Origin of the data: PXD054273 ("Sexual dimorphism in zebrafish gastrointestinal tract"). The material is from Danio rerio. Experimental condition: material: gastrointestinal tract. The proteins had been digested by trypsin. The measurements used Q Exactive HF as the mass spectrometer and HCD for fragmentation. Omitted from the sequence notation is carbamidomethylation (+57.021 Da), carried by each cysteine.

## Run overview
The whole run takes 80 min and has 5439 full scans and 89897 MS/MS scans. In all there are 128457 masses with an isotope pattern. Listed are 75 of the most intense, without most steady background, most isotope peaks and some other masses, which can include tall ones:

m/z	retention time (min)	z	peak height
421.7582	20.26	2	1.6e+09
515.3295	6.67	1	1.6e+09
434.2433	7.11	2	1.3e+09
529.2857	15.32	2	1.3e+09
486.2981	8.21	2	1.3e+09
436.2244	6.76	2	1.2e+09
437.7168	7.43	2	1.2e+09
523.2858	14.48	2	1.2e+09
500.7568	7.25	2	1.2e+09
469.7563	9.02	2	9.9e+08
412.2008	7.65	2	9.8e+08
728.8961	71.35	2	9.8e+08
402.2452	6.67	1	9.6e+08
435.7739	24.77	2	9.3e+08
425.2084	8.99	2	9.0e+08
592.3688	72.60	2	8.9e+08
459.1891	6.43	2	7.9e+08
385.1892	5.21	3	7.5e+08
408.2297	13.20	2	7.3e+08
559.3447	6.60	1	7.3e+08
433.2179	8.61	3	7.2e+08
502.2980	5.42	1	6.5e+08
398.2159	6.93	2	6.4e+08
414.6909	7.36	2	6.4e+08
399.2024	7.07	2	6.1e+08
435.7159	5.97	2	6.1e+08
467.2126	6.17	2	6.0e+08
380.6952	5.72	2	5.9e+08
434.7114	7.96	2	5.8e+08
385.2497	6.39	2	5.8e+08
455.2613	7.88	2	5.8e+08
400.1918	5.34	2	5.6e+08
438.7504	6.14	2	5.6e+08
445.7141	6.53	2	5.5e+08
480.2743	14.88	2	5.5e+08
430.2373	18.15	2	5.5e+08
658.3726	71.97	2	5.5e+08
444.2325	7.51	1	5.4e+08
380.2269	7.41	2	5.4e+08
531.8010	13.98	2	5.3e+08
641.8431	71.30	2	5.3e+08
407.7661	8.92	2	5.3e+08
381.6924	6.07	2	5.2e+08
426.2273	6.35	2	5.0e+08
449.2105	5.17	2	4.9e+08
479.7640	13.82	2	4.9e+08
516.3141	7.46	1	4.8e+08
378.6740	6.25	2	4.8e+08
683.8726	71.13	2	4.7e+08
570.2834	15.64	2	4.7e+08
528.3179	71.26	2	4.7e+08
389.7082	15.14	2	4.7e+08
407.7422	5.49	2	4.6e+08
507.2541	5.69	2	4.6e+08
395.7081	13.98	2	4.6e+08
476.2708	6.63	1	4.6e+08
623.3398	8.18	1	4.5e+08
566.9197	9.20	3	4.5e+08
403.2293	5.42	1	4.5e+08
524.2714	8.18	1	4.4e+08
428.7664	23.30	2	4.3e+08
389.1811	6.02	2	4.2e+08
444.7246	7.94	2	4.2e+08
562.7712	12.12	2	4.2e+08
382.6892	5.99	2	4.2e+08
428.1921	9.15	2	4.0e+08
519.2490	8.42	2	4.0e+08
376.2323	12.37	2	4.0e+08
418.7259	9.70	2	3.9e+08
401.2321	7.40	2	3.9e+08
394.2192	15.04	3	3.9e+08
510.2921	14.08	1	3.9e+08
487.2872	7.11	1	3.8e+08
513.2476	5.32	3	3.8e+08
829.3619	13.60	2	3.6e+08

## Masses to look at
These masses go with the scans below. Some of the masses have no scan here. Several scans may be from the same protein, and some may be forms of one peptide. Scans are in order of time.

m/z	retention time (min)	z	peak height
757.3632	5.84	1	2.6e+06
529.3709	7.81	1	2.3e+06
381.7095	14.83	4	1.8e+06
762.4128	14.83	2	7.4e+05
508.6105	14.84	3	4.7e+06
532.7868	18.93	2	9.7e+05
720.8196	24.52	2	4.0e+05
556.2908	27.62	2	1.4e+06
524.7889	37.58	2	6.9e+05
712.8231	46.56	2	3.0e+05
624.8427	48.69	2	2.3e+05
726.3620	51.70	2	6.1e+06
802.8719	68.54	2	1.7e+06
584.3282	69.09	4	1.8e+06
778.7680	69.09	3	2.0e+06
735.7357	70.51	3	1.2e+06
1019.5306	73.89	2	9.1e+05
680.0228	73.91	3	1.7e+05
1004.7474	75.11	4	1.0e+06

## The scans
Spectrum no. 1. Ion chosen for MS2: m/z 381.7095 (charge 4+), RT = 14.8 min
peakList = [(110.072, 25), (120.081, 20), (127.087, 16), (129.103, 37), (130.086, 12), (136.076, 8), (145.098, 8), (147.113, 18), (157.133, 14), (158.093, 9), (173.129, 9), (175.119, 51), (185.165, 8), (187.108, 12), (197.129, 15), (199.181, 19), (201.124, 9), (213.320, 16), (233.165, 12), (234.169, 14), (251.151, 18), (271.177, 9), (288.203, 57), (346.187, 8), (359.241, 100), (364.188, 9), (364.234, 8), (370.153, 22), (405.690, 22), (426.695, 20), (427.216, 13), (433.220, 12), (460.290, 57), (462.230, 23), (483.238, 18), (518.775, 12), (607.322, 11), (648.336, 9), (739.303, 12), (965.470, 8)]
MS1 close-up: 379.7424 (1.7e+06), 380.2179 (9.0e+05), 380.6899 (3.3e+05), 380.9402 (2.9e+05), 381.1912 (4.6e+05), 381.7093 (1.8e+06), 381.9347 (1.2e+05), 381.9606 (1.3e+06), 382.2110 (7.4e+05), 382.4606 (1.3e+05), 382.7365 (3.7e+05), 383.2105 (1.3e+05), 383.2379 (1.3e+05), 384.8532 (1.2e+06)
Plausible peptides: {"ILHENKDDVTALR": "99%"}
Protein: Signal recognition particle subunit SRP72 (srp72, A0AC58H971)
Assigned peaks: immonium H = 110.072, y1-NH3 = 158.093, internal VT-CO = 173.129, y1 = 175.119, a2 = 199.181, internal VT = 201.124, internal LH = 251.151, y2-NH3 = 271.177, y2 = 288.203, y3 = 359.241, b3 = 364.234, y11^3 = 433.220, y4 = 460.290, b8^2 = 483.238, b5 = 607.322, b8 = 965.470

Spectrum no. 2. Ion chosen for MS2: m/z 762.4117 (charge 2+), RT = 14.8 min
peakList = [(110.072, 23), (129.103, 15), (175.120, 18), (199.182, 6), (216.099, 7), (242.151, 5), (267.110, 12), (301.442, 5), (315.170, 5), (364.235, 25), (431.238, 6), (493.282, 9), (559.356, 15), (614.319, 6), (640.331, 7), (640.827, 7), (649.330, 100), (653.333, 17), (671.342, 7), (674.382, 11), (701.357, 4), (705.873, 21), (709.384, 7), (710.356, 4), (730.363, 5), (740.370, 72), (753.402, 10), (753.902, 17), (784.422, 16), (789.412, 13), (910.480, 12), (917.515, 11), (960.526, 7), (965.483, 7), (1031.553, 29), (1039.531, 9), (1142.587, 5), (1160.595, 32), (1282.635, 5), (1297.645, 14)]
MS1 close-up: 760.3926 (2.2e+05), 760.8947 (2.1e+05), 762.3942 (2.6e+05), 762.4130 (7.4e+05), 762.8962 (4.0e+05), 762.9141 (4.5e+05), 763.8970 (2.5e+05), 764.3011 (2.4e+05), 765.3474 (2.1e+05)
Plausible peptides: {"ILHENKDDVTALR": "99%"}
Protein: Signal recognition particle subunit SRP72 (srp72, A0AC58H971)
Assigned peaks: immonium H = 110.072, y1 = 175.120, a2 = 199.182, internal HE = 267.110, b3 = 364.235, b4 = 493.282, y5 = 559.356, y11-H2O^2 = 640.331, y11-H2O^2+i = 640.827, y11^2 = 649.330, y6 = 674.382, y12^2 = 705.873, precursor-H2O^2 = 753.402, precursor-NH3^2 = 753.902, y7 = 789.412, y8 = 917.515, y9 = 1031.553, y10-H2O = 1142.587, y10 = 1160.595, y11 = 1297.645

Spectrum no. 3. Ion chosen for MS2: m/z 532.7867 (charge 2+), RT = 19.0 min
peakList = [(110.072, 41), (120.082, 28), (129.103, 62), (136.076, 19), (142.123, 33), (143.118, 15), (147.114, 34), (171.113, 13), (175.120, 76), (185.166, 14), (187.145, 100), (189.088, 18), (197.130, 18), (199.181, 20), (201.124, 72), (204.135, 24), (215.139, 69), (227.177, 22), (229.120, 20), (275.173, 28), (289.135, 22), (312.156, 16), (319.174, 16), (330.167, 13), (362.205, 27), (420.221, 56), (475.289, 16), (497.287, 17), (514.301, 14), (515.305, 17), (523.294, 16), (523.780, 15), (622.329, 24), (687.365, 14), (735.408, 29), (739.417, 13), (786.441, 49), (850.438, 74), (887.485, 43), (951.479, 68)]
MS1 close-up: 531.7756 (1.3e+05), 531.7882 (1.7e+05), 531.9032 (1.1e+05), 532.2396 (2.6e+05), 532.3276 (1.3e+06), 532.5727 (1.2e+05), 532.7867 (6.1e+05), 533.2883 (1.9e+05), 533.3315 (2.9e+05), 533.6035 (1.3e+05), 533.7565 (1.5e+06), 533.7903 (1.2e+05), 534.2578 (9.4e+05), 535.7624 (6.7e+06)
Plausible peptides: {"ITDLM[+15.9949]TVAGK": "99%"}
Protein: Uncharacterized protein isoform X1 (zgc:101699, A0AC58JIQ7)
Assigned peaks: y1-H2O = 129.103, internal VA-CO = 143.118, y1 = 147.114, internal VA = 171.113, a2 = 187.145, b2-H2O = 197.130, internal TV = 201.124, y2 = 204.135, b2 = 215.139, internal DL = 229.120, y3 = 275.173, b3-H2O = 312.156, b3 = 330.167, y5 = 475.289, precursor-H2O^2 = 523.780, y6 = 622.329, y7 = 735.408, y8-CH4SO = 786.441, y8 = 850.438, y9-CH4SO = 887.485, y9 = 951.479

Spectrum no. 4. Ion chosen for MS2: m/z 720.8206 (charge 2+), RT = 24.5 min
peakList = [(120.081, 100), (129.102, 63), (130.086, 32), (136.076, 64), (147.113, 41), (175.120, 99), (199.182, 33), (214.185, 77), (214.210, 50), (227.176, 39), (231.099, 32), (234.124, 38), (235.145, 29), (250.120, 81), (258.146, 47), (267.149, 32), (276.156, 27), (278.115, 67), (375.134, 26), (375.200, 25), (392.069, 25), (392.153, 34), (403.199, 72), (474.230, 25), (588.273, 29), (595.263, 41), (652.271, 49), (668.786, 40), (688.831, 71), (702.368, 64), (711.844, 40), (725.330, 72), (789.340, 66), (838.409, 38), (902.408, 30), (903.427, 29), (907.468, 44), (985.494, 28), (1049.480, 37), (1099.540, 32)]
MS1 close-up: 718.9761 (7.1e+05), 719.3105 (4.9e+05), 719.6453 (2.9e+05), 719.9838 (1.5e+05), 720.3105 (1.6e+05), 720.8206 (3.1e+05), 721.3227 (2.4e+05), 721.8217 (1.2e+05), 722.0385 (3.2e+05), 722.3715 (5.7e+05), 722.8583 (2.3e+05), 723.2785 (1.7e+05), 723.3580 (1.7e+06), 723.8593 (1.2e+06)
Plausible peptides: {"NYNFLHNM[+15.9949]TDR": "99%"}
Protein: Uncharacterized protein isoform X1 (zgc:101699, A0AC58JIQ7)
Assigned peaks: immonium F = 120.081, immonium Y = 136.076, y1 = 175.120, a2 = 250.120, b2 = 278.115, b3-NH3 = 375.134, internal NFL = 375.200, b3 = 392.153, y4-CH4SO = 474.230, y5-CH4SO = 588.273, y5 = 652.271, y6-CH4SO = 725.330, y6 = 789.340, y7 = 902.408, b7 = 903.427, y8 = 1049.480

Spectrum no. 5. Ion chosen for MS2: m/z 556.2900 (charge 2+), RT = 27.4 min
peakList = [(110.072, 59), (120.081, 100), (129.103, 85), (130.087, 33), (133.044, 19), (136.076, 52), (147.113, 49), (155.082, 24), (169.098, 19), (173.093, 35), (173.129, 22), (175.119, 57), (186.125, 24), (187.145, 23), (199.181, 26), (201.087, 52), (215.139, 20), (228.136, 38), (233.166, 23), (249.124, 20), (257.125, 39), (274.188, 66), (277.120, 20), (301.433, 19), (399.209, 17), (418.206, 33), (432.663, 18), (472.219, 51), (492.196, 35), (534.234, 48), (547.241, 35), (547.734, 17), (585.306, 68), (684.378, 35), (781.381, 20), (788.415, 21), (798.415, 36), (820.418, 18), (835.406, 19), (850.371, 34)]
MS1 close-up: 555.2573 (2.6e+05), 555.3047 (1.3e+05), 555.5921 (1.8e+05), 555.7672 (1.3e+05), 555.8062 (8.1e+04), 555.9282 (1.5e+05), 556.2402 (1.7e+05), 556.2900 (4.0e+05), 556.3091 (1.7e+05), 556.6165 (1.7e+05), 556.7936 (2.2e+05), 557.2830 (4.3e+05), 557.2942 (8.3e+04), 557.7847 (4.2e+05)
Plausible peptides: {"EALNVINTHT": "99%"}
Protein: Signal recognition particle subunit SRP72 (srp72, A0AC58H971)
Assigned peaks: immonium H = 110.072, a2 = 173.093, b2 = 201.087, y2 = 257.125, y4 = 472.219, y5 = 585.306, y6 = 684.378, y7-NH3 = 781.381, y7 = 798.415

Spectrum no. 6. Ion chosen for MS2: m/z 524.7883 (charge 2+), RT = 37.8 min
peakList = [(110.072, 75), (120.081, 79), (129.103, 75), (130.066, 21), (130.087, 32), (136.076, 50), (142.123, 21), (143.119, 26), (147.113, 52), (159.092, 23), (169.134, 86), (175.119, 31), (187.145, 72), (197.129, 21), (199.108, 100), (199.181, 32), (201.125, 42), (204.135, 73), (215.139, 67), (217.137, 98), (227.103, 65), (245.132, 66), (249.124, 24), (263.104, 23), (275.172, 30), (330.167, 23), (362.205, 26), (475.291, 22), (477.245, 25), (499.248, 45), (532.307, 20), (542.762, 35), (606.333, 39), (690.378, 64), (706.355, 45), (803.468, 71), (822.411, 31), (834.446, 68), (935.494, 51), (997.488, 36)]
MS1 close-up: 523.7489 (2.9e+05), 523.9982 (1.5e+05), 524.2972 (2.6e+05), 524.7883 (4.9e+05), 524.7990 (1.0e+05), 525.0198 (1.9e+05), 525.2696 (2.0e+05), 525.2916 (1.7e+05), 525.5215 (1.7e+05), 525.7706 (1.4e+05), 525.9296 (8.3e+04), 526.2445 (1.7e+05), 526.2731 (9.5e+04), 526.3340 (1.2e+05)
Against scan 3, the neutral mass is about 16.00 Da lighter. Shared peaks include that scan's b2, b3, y1, y2, y3 and y5. Shifted by that mass: scan 3's y6 to 606.333, y8 to 834.446, y9 to 935.494.
Plausible peptides: {"ITDLMTVAGK": "99%"}
Protein: Uncharacterized protein isoform X1 (zgc:101699, A0AC58JIQ7)
Assigned peaks: y1-H2O = 129.103, y1-NH3 = 130.087, y1 = 147.113, a2 = 187.145, b2-H2O = 197.129, y2 = 204.135, b2 = 215.139, y3 = 275.172, b3 = 330.167, y5 = 475.291, y6 = 606.333, y8 = 834.446, y9 = 935.494
Apparently also in the isolation window: LMLSAAVSAGK [z=2] - b2 = 245.132, y4 = 362.205, y6 = 532.307, y8 = 690.378, y9 = 803.468

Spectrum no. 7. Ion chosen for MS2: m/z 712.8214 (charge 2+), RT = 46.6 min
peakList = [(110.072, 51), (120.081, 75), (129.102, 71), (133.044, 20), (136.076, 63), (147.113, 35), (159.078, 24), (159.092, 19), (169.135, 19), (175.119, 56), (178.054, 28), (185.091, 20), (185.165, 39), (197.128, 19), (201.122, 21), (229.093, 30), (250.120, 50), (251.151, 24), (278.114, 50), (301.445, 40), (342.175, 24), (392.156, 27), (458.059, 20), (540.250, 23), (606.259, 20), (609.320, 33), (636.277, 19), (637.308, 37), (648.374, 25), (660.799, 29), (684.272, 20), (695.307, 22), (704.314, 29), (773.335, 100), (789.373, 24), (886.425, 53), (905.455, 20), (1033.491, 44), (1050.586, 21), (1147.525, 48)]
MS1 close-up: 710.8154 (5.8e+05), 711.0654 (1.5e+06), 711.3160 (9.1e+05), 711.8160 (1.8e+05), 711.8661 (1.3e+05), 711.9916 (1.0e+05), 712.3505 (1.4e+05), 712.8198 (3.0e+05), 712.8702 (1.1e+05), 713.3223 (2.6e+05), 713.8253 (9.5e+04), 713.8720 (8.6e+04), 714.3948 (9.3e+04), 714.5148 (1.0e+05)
Compared with scan 4, this peptide measures about 16.00 Da lighter. The peaks in common include scan 4's b2, b3 and y1. Moved by the same mass: that scan's y5 to 636.277, y6 to 773.335, y7 to 886.425, y8 to 1033.491.
Plausible peptides: {"NYNFLHNMTDR": "99%"}
Protein: Uncharacterized protein isoform X1 (zgc:101699, A0AC58JIQ7)
Assigned peaks: immonium H = 110.072, immonium F = 120.081, immonium Y = 136.076, y1 = 175.119, a2 = 250.120, internal LH = 251.151, b2 = 278.114, b3 = 392.156, y5 = 636.277, precursor-NH3^2 = 704.314, y6 = 773.335, b6 = 789.373, y7 = 886.425, y8 = 1033.491, y9 = 1147.525

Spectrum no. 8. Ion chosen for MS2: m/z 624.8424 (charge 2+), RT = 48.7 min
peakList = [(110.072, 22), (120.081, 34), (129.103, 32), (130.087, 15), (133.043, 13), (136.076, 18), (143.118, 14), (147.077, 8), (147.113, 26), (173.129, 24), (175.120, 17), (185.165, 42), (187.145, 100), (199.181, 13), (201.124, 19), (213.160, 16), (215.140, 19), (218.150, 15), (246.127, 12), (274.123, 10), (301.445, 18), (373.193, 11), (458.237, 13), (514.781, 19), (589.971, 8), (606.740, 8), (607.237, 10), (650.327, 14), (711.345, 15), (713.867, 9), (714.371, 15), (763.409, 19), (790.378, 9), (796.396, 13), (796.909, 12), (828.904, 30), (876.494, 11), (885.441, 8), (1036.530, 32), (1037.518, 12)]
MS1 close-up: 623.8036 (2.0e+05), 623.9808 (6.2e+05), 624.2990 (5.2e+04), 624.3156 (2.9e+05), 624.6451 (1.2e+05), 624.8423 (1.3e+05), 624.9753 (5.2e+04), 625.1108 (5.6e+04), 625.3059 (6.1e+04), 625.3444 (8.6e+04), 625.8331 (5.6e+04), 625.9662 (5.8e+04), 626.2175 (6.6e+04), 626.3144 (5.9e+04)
Plausible peptides: {"IVCLIQNGGFK": "99%"}
Protein: Signal recognition particle subunit SRP72 (srp72, A0AC58H971)
Assigned peaks: immonium F = 120.081, y1-H2O = 129.103, y1-NH3 = 130.087, immonium C(cam) = 133.043, y1 = 147.113, a2 = 185.165, b2 = 213.160, b3 = 373.193, y6 = 650.327, y7 = 763.409, y8 = 876.494, y9 = 1036.530

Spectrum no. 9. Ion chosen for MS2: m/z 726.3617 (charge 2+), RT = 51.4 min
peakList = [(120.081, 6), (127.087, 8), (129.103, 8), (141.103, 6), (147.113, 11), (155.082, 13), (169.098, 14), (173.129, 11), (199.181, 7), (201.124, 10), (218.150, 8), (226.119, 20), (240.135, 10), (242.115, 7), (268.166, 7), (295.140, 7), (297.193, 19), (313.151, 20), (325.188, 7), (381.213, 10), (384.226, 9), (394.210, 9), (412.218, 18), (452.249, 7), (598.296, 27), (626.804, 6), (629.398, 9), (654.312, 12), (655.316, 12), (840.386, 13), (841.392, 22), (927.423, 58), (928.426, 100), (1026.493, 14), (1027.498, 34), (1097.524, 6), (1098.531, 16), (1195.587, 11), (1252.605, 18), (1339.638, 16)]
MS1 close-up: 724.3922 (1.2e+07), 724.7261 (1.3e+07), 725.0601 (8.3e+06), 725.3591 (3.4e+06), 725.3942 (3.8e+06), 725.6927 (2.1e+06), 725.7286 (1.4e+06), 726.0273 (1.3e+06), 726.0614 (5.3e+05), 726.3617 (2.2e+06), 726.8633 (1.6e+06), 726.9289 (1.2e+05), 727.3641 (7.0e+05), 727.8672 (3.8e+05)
Plausible peptides: {"ISGPAVSWSDAYAK": "99%"}
Protein: Uncharacterized protein isoform X1 (zgc:101699, A0AC58JIQ7)
Assigned peaks: y1-H2O = 129.103, y1 = 147.113, a2 = 173.129, b2 = 201.124, y2 = 218.150, internal GPA = 226.119, b3-H2O = 240.135, internal SGP = 242.115, internal PAV = 268.166, internal SGPA = 313.151, internal GPAV = 325.188, y3 = 381.213, y4 = 452.249, y6 = 654.312, y7 = 840.386, y8 = 927.423, y9 = 1026.493, y10 = 1097.524

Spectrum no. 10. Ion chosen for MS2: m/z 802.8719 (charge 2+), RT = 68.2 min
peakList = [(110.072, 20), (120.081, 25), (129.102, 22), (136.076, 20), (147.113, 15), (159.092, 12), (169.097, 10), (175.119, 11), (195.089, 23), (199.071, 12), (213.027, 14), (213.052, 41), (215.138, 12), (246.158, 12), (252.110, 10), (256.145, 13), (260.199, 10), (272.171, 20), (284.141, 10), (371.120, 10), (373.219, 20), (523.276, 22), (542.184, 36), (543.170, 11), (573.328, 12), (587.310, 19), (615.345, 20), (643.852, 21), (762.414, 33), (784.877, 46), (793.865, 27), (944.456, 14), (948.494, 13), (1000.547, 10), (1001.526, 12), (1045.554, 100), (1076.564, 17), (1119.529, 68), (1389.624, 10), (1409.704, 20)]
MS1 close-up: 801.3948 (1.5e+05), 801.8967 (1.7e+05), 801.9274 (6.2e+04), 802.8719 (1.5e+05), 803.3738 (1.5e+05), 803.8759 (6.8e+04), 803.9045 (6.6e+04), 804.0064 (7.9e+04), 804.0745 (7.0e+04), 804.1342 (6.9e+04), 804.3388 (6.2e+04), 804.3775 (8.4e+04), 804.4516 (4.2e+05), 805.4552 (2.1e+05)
Plausible peptides: {"QSGDGDPWFEITPR": "99%"}
Protein: Uncharacterized protein isoform X1 (zgc:101699, A0AC58JIQ7)
Assigned peaks: immonium F = 120.081, immonium W = 159.092, y1 = 175.119, b2-NH3 = 199.071, internal IT = 215.138, internal PW-CO = 256.145, y2 = 272.171, internal PW = 284.141, b4-NH3 = 371.120, y3 = 373.219, y8^2 = 523.276, b6-H2O = 542.184, b6-NH3 = 543.170, y5 = 615.345, y6 = 762.414, precursor-H2O^2 = 793.865, y7 = 948.494, y8 = 1045.554

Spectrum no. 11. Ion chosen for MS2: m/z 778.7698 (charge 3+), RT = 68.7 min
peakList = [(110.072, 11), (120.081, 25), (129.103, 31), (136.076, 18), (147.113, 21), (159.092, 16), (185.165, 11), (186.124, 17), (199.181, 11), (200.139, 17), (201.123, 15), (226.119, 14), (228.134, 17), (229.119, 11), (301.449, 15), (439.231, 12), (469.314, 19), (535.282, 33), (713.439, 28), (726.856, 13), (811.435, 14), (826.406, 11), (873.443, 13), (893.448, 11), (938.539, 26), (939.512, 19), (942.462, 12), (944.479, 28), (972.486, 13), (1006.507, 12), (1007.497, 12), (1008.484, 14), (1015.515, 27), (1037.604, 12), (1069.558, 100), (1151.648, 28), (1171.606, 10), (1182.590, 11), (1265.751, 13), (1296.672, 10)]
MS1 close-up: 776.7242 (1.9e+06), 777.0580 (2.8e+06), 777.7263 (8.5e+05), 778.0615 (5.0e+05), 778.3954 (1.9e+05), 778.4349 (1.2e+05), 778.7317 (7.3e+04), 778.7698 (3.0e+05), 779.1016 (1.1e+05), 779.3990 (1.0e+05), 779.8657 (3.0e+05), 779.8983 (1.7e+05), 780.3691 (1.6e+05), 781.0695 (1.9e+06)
Plausible peptides: {"KLNIPFPQVNIPDQDIEKPK picked at isotope +1": "90%"}
Protein: Uncharacterized protein isoform X1 (zgc:101699, A0AC58JIQ7)
Assigned peaks: immonium F = 120.081, y1-H2O = 129.103, y1 = 147.113, internal LN-CO = 200.139, internal DI-CO = 201.123, internal PQ = 226.119, internal LN = 228.134, internal DI = 229.119, internal PQVN = 439.231, b4 = 469.314, y9^2 = 535.282, b6 = 713.439, b8 = 938.539, y8 = 972.486, b9 = 1037.604, y9 = 1069.558, b10 = 1151.648, y11 = 1296.672

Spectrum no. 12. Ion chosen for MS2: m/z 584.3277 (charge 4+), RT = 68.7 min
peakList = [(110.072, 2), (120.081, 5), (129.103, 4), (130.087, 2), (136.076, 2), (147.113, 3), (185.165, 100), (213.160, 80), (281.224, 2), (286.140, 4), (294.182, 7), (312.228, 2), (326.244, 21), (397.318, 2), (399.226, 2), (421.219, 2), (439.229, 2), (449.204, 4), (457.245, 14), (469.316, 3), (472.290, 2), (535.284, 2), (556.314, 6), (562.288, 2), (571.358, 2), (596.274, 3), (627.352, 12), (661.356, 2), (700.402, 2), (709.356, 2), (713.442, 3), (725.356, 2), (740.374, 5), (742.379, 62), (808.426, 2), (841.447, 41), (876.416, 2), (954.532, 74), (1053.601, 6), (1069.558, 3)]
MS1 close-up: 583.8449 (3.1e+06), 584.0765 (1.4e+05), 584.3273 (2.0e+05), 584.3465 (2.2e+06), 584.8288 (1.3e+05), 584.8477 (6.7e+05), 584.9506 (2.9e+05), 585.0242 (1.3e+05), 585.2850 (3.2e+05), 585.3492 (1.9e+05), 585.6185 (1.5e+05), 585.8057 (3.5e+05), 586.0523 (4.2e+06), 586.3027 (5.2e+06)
Plausible peptides: {"KLNIPFPQVNIPDQDIEKPK picked at isotope +1": "55%"}
Protein: Uncharacterized protein isoform X1 (zgc:101699, A0AC58JIQ7), if the peptide is right
Assigned peaks: immonium F = 120.081, y1-H2O = 129.103, y1-NH3 = 130.087, y1 = 147.113, b4 = 469.316, y9^2 = 535.284, b6 = 713.442, y9 = 1069.558

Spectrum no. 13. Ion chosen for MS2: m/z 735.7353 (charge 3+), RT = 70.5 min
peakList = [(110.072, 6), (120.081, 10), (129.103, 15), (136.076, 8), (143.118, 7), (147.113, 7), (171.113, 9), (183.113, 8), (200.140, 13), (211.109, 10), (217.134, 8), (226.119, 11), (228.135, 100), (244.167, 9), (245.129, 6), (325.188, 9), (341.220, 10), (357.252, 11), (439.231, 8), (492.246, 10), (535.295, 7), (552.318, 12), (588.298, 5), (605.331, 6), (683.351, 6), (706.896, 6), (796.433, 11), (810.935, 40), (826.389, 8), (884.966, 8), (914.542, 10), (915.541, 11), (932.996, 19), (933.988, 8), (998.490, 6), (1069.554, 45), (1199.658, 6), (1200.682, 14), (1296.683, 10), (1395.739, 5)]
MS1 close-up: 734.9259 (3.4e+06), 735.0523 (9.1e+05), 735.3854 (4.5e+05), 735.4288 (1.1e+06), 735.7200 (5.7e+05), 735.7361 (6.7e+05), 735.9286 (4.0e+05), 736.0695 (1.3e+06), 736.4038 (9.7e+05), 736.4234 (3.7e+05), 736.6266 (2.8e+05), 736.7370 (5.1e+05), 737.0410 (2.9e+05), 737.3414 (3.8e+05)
Plausible peptides: {"LNIPFPQVNIPDQDIEKPK": "90%"}
Protein: Uncharacterized protein isoform X1 (zgc:101699, A0AC58JIQ7)
Assigned peaks: immonium F = 120.081, y1-H2O = 129.103, y1 = 147.113, a2 = 200.140, b2-NH3 = 211.109, internal PF-CO = 217.134, internal PQ = 226.119, b2 = 228.135, y2 = 244.167, internal PF = 245.129, internal NIP = 325.188, b3 = 341.220, internal PQVN = 439.231, internal PQVNI = 552.318, internal PFPQVN = 683.351, y14^2 = 810.935, y16^2 = 932.996, y9 = 1069.554, y11 = 1296.683, y12 = 1395.739

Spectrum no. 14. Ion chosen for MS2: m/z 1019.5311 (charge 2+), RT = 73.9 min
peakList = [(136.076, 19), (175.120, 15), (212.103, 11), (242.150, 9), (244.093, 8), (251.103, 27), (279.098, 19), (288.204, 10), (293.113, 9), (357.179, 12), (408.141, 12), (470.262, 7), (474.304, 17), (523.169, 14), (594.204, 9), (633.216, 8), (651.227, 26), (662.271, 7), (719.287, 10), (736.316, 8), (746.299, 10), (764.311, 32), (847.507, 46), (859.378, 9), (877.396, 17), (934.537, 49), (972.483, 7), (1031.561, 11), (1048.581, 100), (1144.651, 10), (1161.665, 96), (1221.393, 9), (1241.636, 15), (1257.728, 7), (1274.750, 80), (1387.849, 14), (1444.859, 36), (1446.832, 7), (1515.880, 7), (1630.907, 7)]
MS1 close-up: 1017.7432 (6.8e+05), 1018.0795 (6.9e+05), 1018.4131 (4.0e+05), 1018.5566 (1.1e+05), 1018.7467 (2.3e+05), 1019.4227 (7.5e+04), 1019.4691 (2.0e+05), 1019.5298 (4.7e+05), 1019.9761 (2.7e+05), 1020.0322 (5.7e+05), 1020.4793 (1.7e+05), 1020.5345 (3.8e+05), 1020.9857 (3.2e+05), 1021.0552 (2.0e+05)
Plausible peptides: {"DYEDAGLLLNSPYLSVLR": "99%"}
Protein: Uncharacterized protein isoform X1 (zgc:101699, A0AC58JIQ7)
Assigned peaks: immonium Y = 136.076, y1 = 175.120, internal AGL = 242.150, internal DAG = 244.093, a2 = 251.103, b2 = 279.098, y2 = 288.204, internal YE = 293.113, internal DAGL = 357.179, b3 = 408.141, y4 = 474.304, b4 = 523.169, b5 = 594.204, b6-H2O = 633.216, b6 = 651.227, a7 = 736.316, b7-H2O = 746.299, b7 = 764.311, y7 = 847.507, b8-H2O = 859.378, b8 = 877.396, y8 = 934.537, y9-NH3 = 1031.561, y9 = 1048.581, y10 = 1161.665, y11-NH3 = 1257.728, y11 = 1274.750, y13 = 1444.859, y14 = 1515.880, y15 = 1630.907

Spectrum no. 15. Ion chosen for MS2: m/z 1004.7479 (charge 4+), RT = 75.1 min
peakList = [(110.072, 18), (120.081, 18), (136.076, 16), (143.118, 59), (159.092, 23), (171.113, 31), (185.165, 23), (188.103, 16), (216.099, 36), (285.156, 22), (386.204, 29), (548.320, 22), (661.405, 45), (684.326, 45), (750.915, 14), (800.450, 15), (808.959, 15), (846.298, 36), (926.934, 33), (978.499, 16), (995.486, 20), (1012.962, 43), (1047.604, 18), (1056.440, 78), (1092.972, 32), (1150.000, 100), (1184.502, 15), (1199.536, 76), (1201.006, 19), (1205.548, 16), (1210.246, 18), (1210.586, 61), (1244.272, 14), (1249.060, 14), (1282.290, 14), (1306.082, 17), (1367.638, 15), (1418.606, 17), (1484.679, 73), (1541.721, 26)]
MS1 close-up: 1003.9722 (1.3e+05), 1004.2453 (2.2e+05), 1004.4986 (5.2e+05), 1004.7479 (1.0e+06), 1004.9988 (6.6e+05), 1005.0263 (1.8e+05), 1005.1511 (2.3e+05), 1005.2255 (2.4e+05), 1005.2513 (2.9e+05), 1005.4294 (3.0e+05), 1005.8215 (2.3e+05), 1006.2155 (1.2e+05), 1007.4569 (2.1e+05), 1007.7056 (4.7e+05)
Plausible peptides: {"GINTPTVIHIPLFNVVNCGDQLEDWRNEYTTNQR picked at isotope +2": "90%"}
Protein: Uncharacterized protein isoform X1 (zgc:101699, A0AC58JIQ7)
Assigned peaks: immonium H = 110.072, immonium F = 120.081, immonium Y = 136.076, a2 = 143.118, immonium W = 159.092, b2 = 171.113, internal NT-CO = 188.103, internal NT = 216.099, b3 = 285.156, b4 = 386.204, internal PTVIH = 548.320, internal PTVIHI = 661.405, y10^2 = 684.326, b14-NH3^2 = 750.915, b15-NH3^2 = 800.450, b15^2 = 808.959, y14^2 = 926.934, y16^2 = 1012.962, y17^2 = 1092.972, y18^2 = 1150.000, y19^2 = 1199.536, y30^3 = 1210.246, y30^3+i = 1210.586, y20^2 = 1249.060, y21^2 = 1306.082, y10 = 1367.638, y24^2 = 1484.679

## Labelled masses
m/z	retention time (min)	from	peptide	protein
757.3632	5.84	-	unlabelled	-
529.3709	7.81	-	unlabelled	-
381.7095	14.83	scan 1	ILHENKDDVTALR	srp72
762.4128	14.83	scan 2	ILHENKDDVTALR	srp72
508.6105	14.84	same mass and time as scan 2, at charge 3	ILHENKDDVTALR	srp72
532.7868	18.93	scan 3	ITDLM[+15.9949]TVAGK	Uncharacterized protein isoform X1 (A0AC58JIQ7)
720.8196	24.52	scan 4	NYNFLHNM[+15.9949]TDR	Uncharacterized protein isoform X1 (A0AC58JIQ7)
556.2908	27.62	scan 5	EALNVINTHT	srp72
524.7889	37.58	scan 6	ITDLMTVAGK	Uncharacterized protein isoform X1 (A0AC58JIQ7)
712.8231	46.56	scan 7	NYNFLHNMTDR	Uncharacterized protein isoform X1 (A0AC58JIQ7)
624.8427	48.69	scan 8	IVCLIQNGGFK	srp72
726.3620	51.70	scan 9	ISGPAVSWSDAYAK	Uncharacterized protein isoform X1 (A0AC58JIQ7)
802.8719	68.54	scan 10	QSGDGDPWFEITPR	Uncharacterized protein isoform X1 (A0AC58JIQ7)
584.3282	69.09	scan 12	KLNIPFPQVNIPDQDIEKPK picked at isotope +1 (uncertain)	Uncharacterized protein isoform X1 (A0AC58JIQ7), if the peptide is right
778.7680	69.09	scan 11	KLNIPFPQVNIPDQDIEKPK picked at isotope +1	Uncharacterized protein isoform X1 (A0AC58JIQ7)
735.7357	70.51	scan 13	LNIPFPQVNIPDQDIEKPK	Uncharacterized protein isoform X1 (A0AC58JIQ7)
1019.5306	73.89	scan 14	DYEDAGLLLNSPYLSVLR	Uncharacterized protein isoform X1 (A0AC58JIQ7)
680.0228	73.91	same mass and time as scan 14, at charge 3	DYEDAGLLLNSPYLSVLR	Uncharacterized protein isoform X1 (A0AC58JIQ7)
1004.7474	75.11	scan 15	GINTPTVIHIPLFNVVNCGDQLEDWRNEYTTNQR picked at isotope +2	Uncharacterized protein isoform X1 (A0AC58JIQ7)

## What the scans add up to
- Scans 1, 2, 5 and 8: 3 peptides of Signal recognition particle subunit SRP72 (srp72, A0AC58H971). These scans cover residues 34-46 and 49-69 of its 670 residues.
- Scans 3, 4, 6, 7, 9, 10, 11, 13, 14 and 15: 8 peptides of Uncharacterized protein isoform X1 (zgc:101699, A0AC58JIQ7). These scans cover residues 119-132, 190-203, 390-400, 413-430, 461-480, 487-520 and 527-536 of its 554 residues. Scan 12 may belong here too.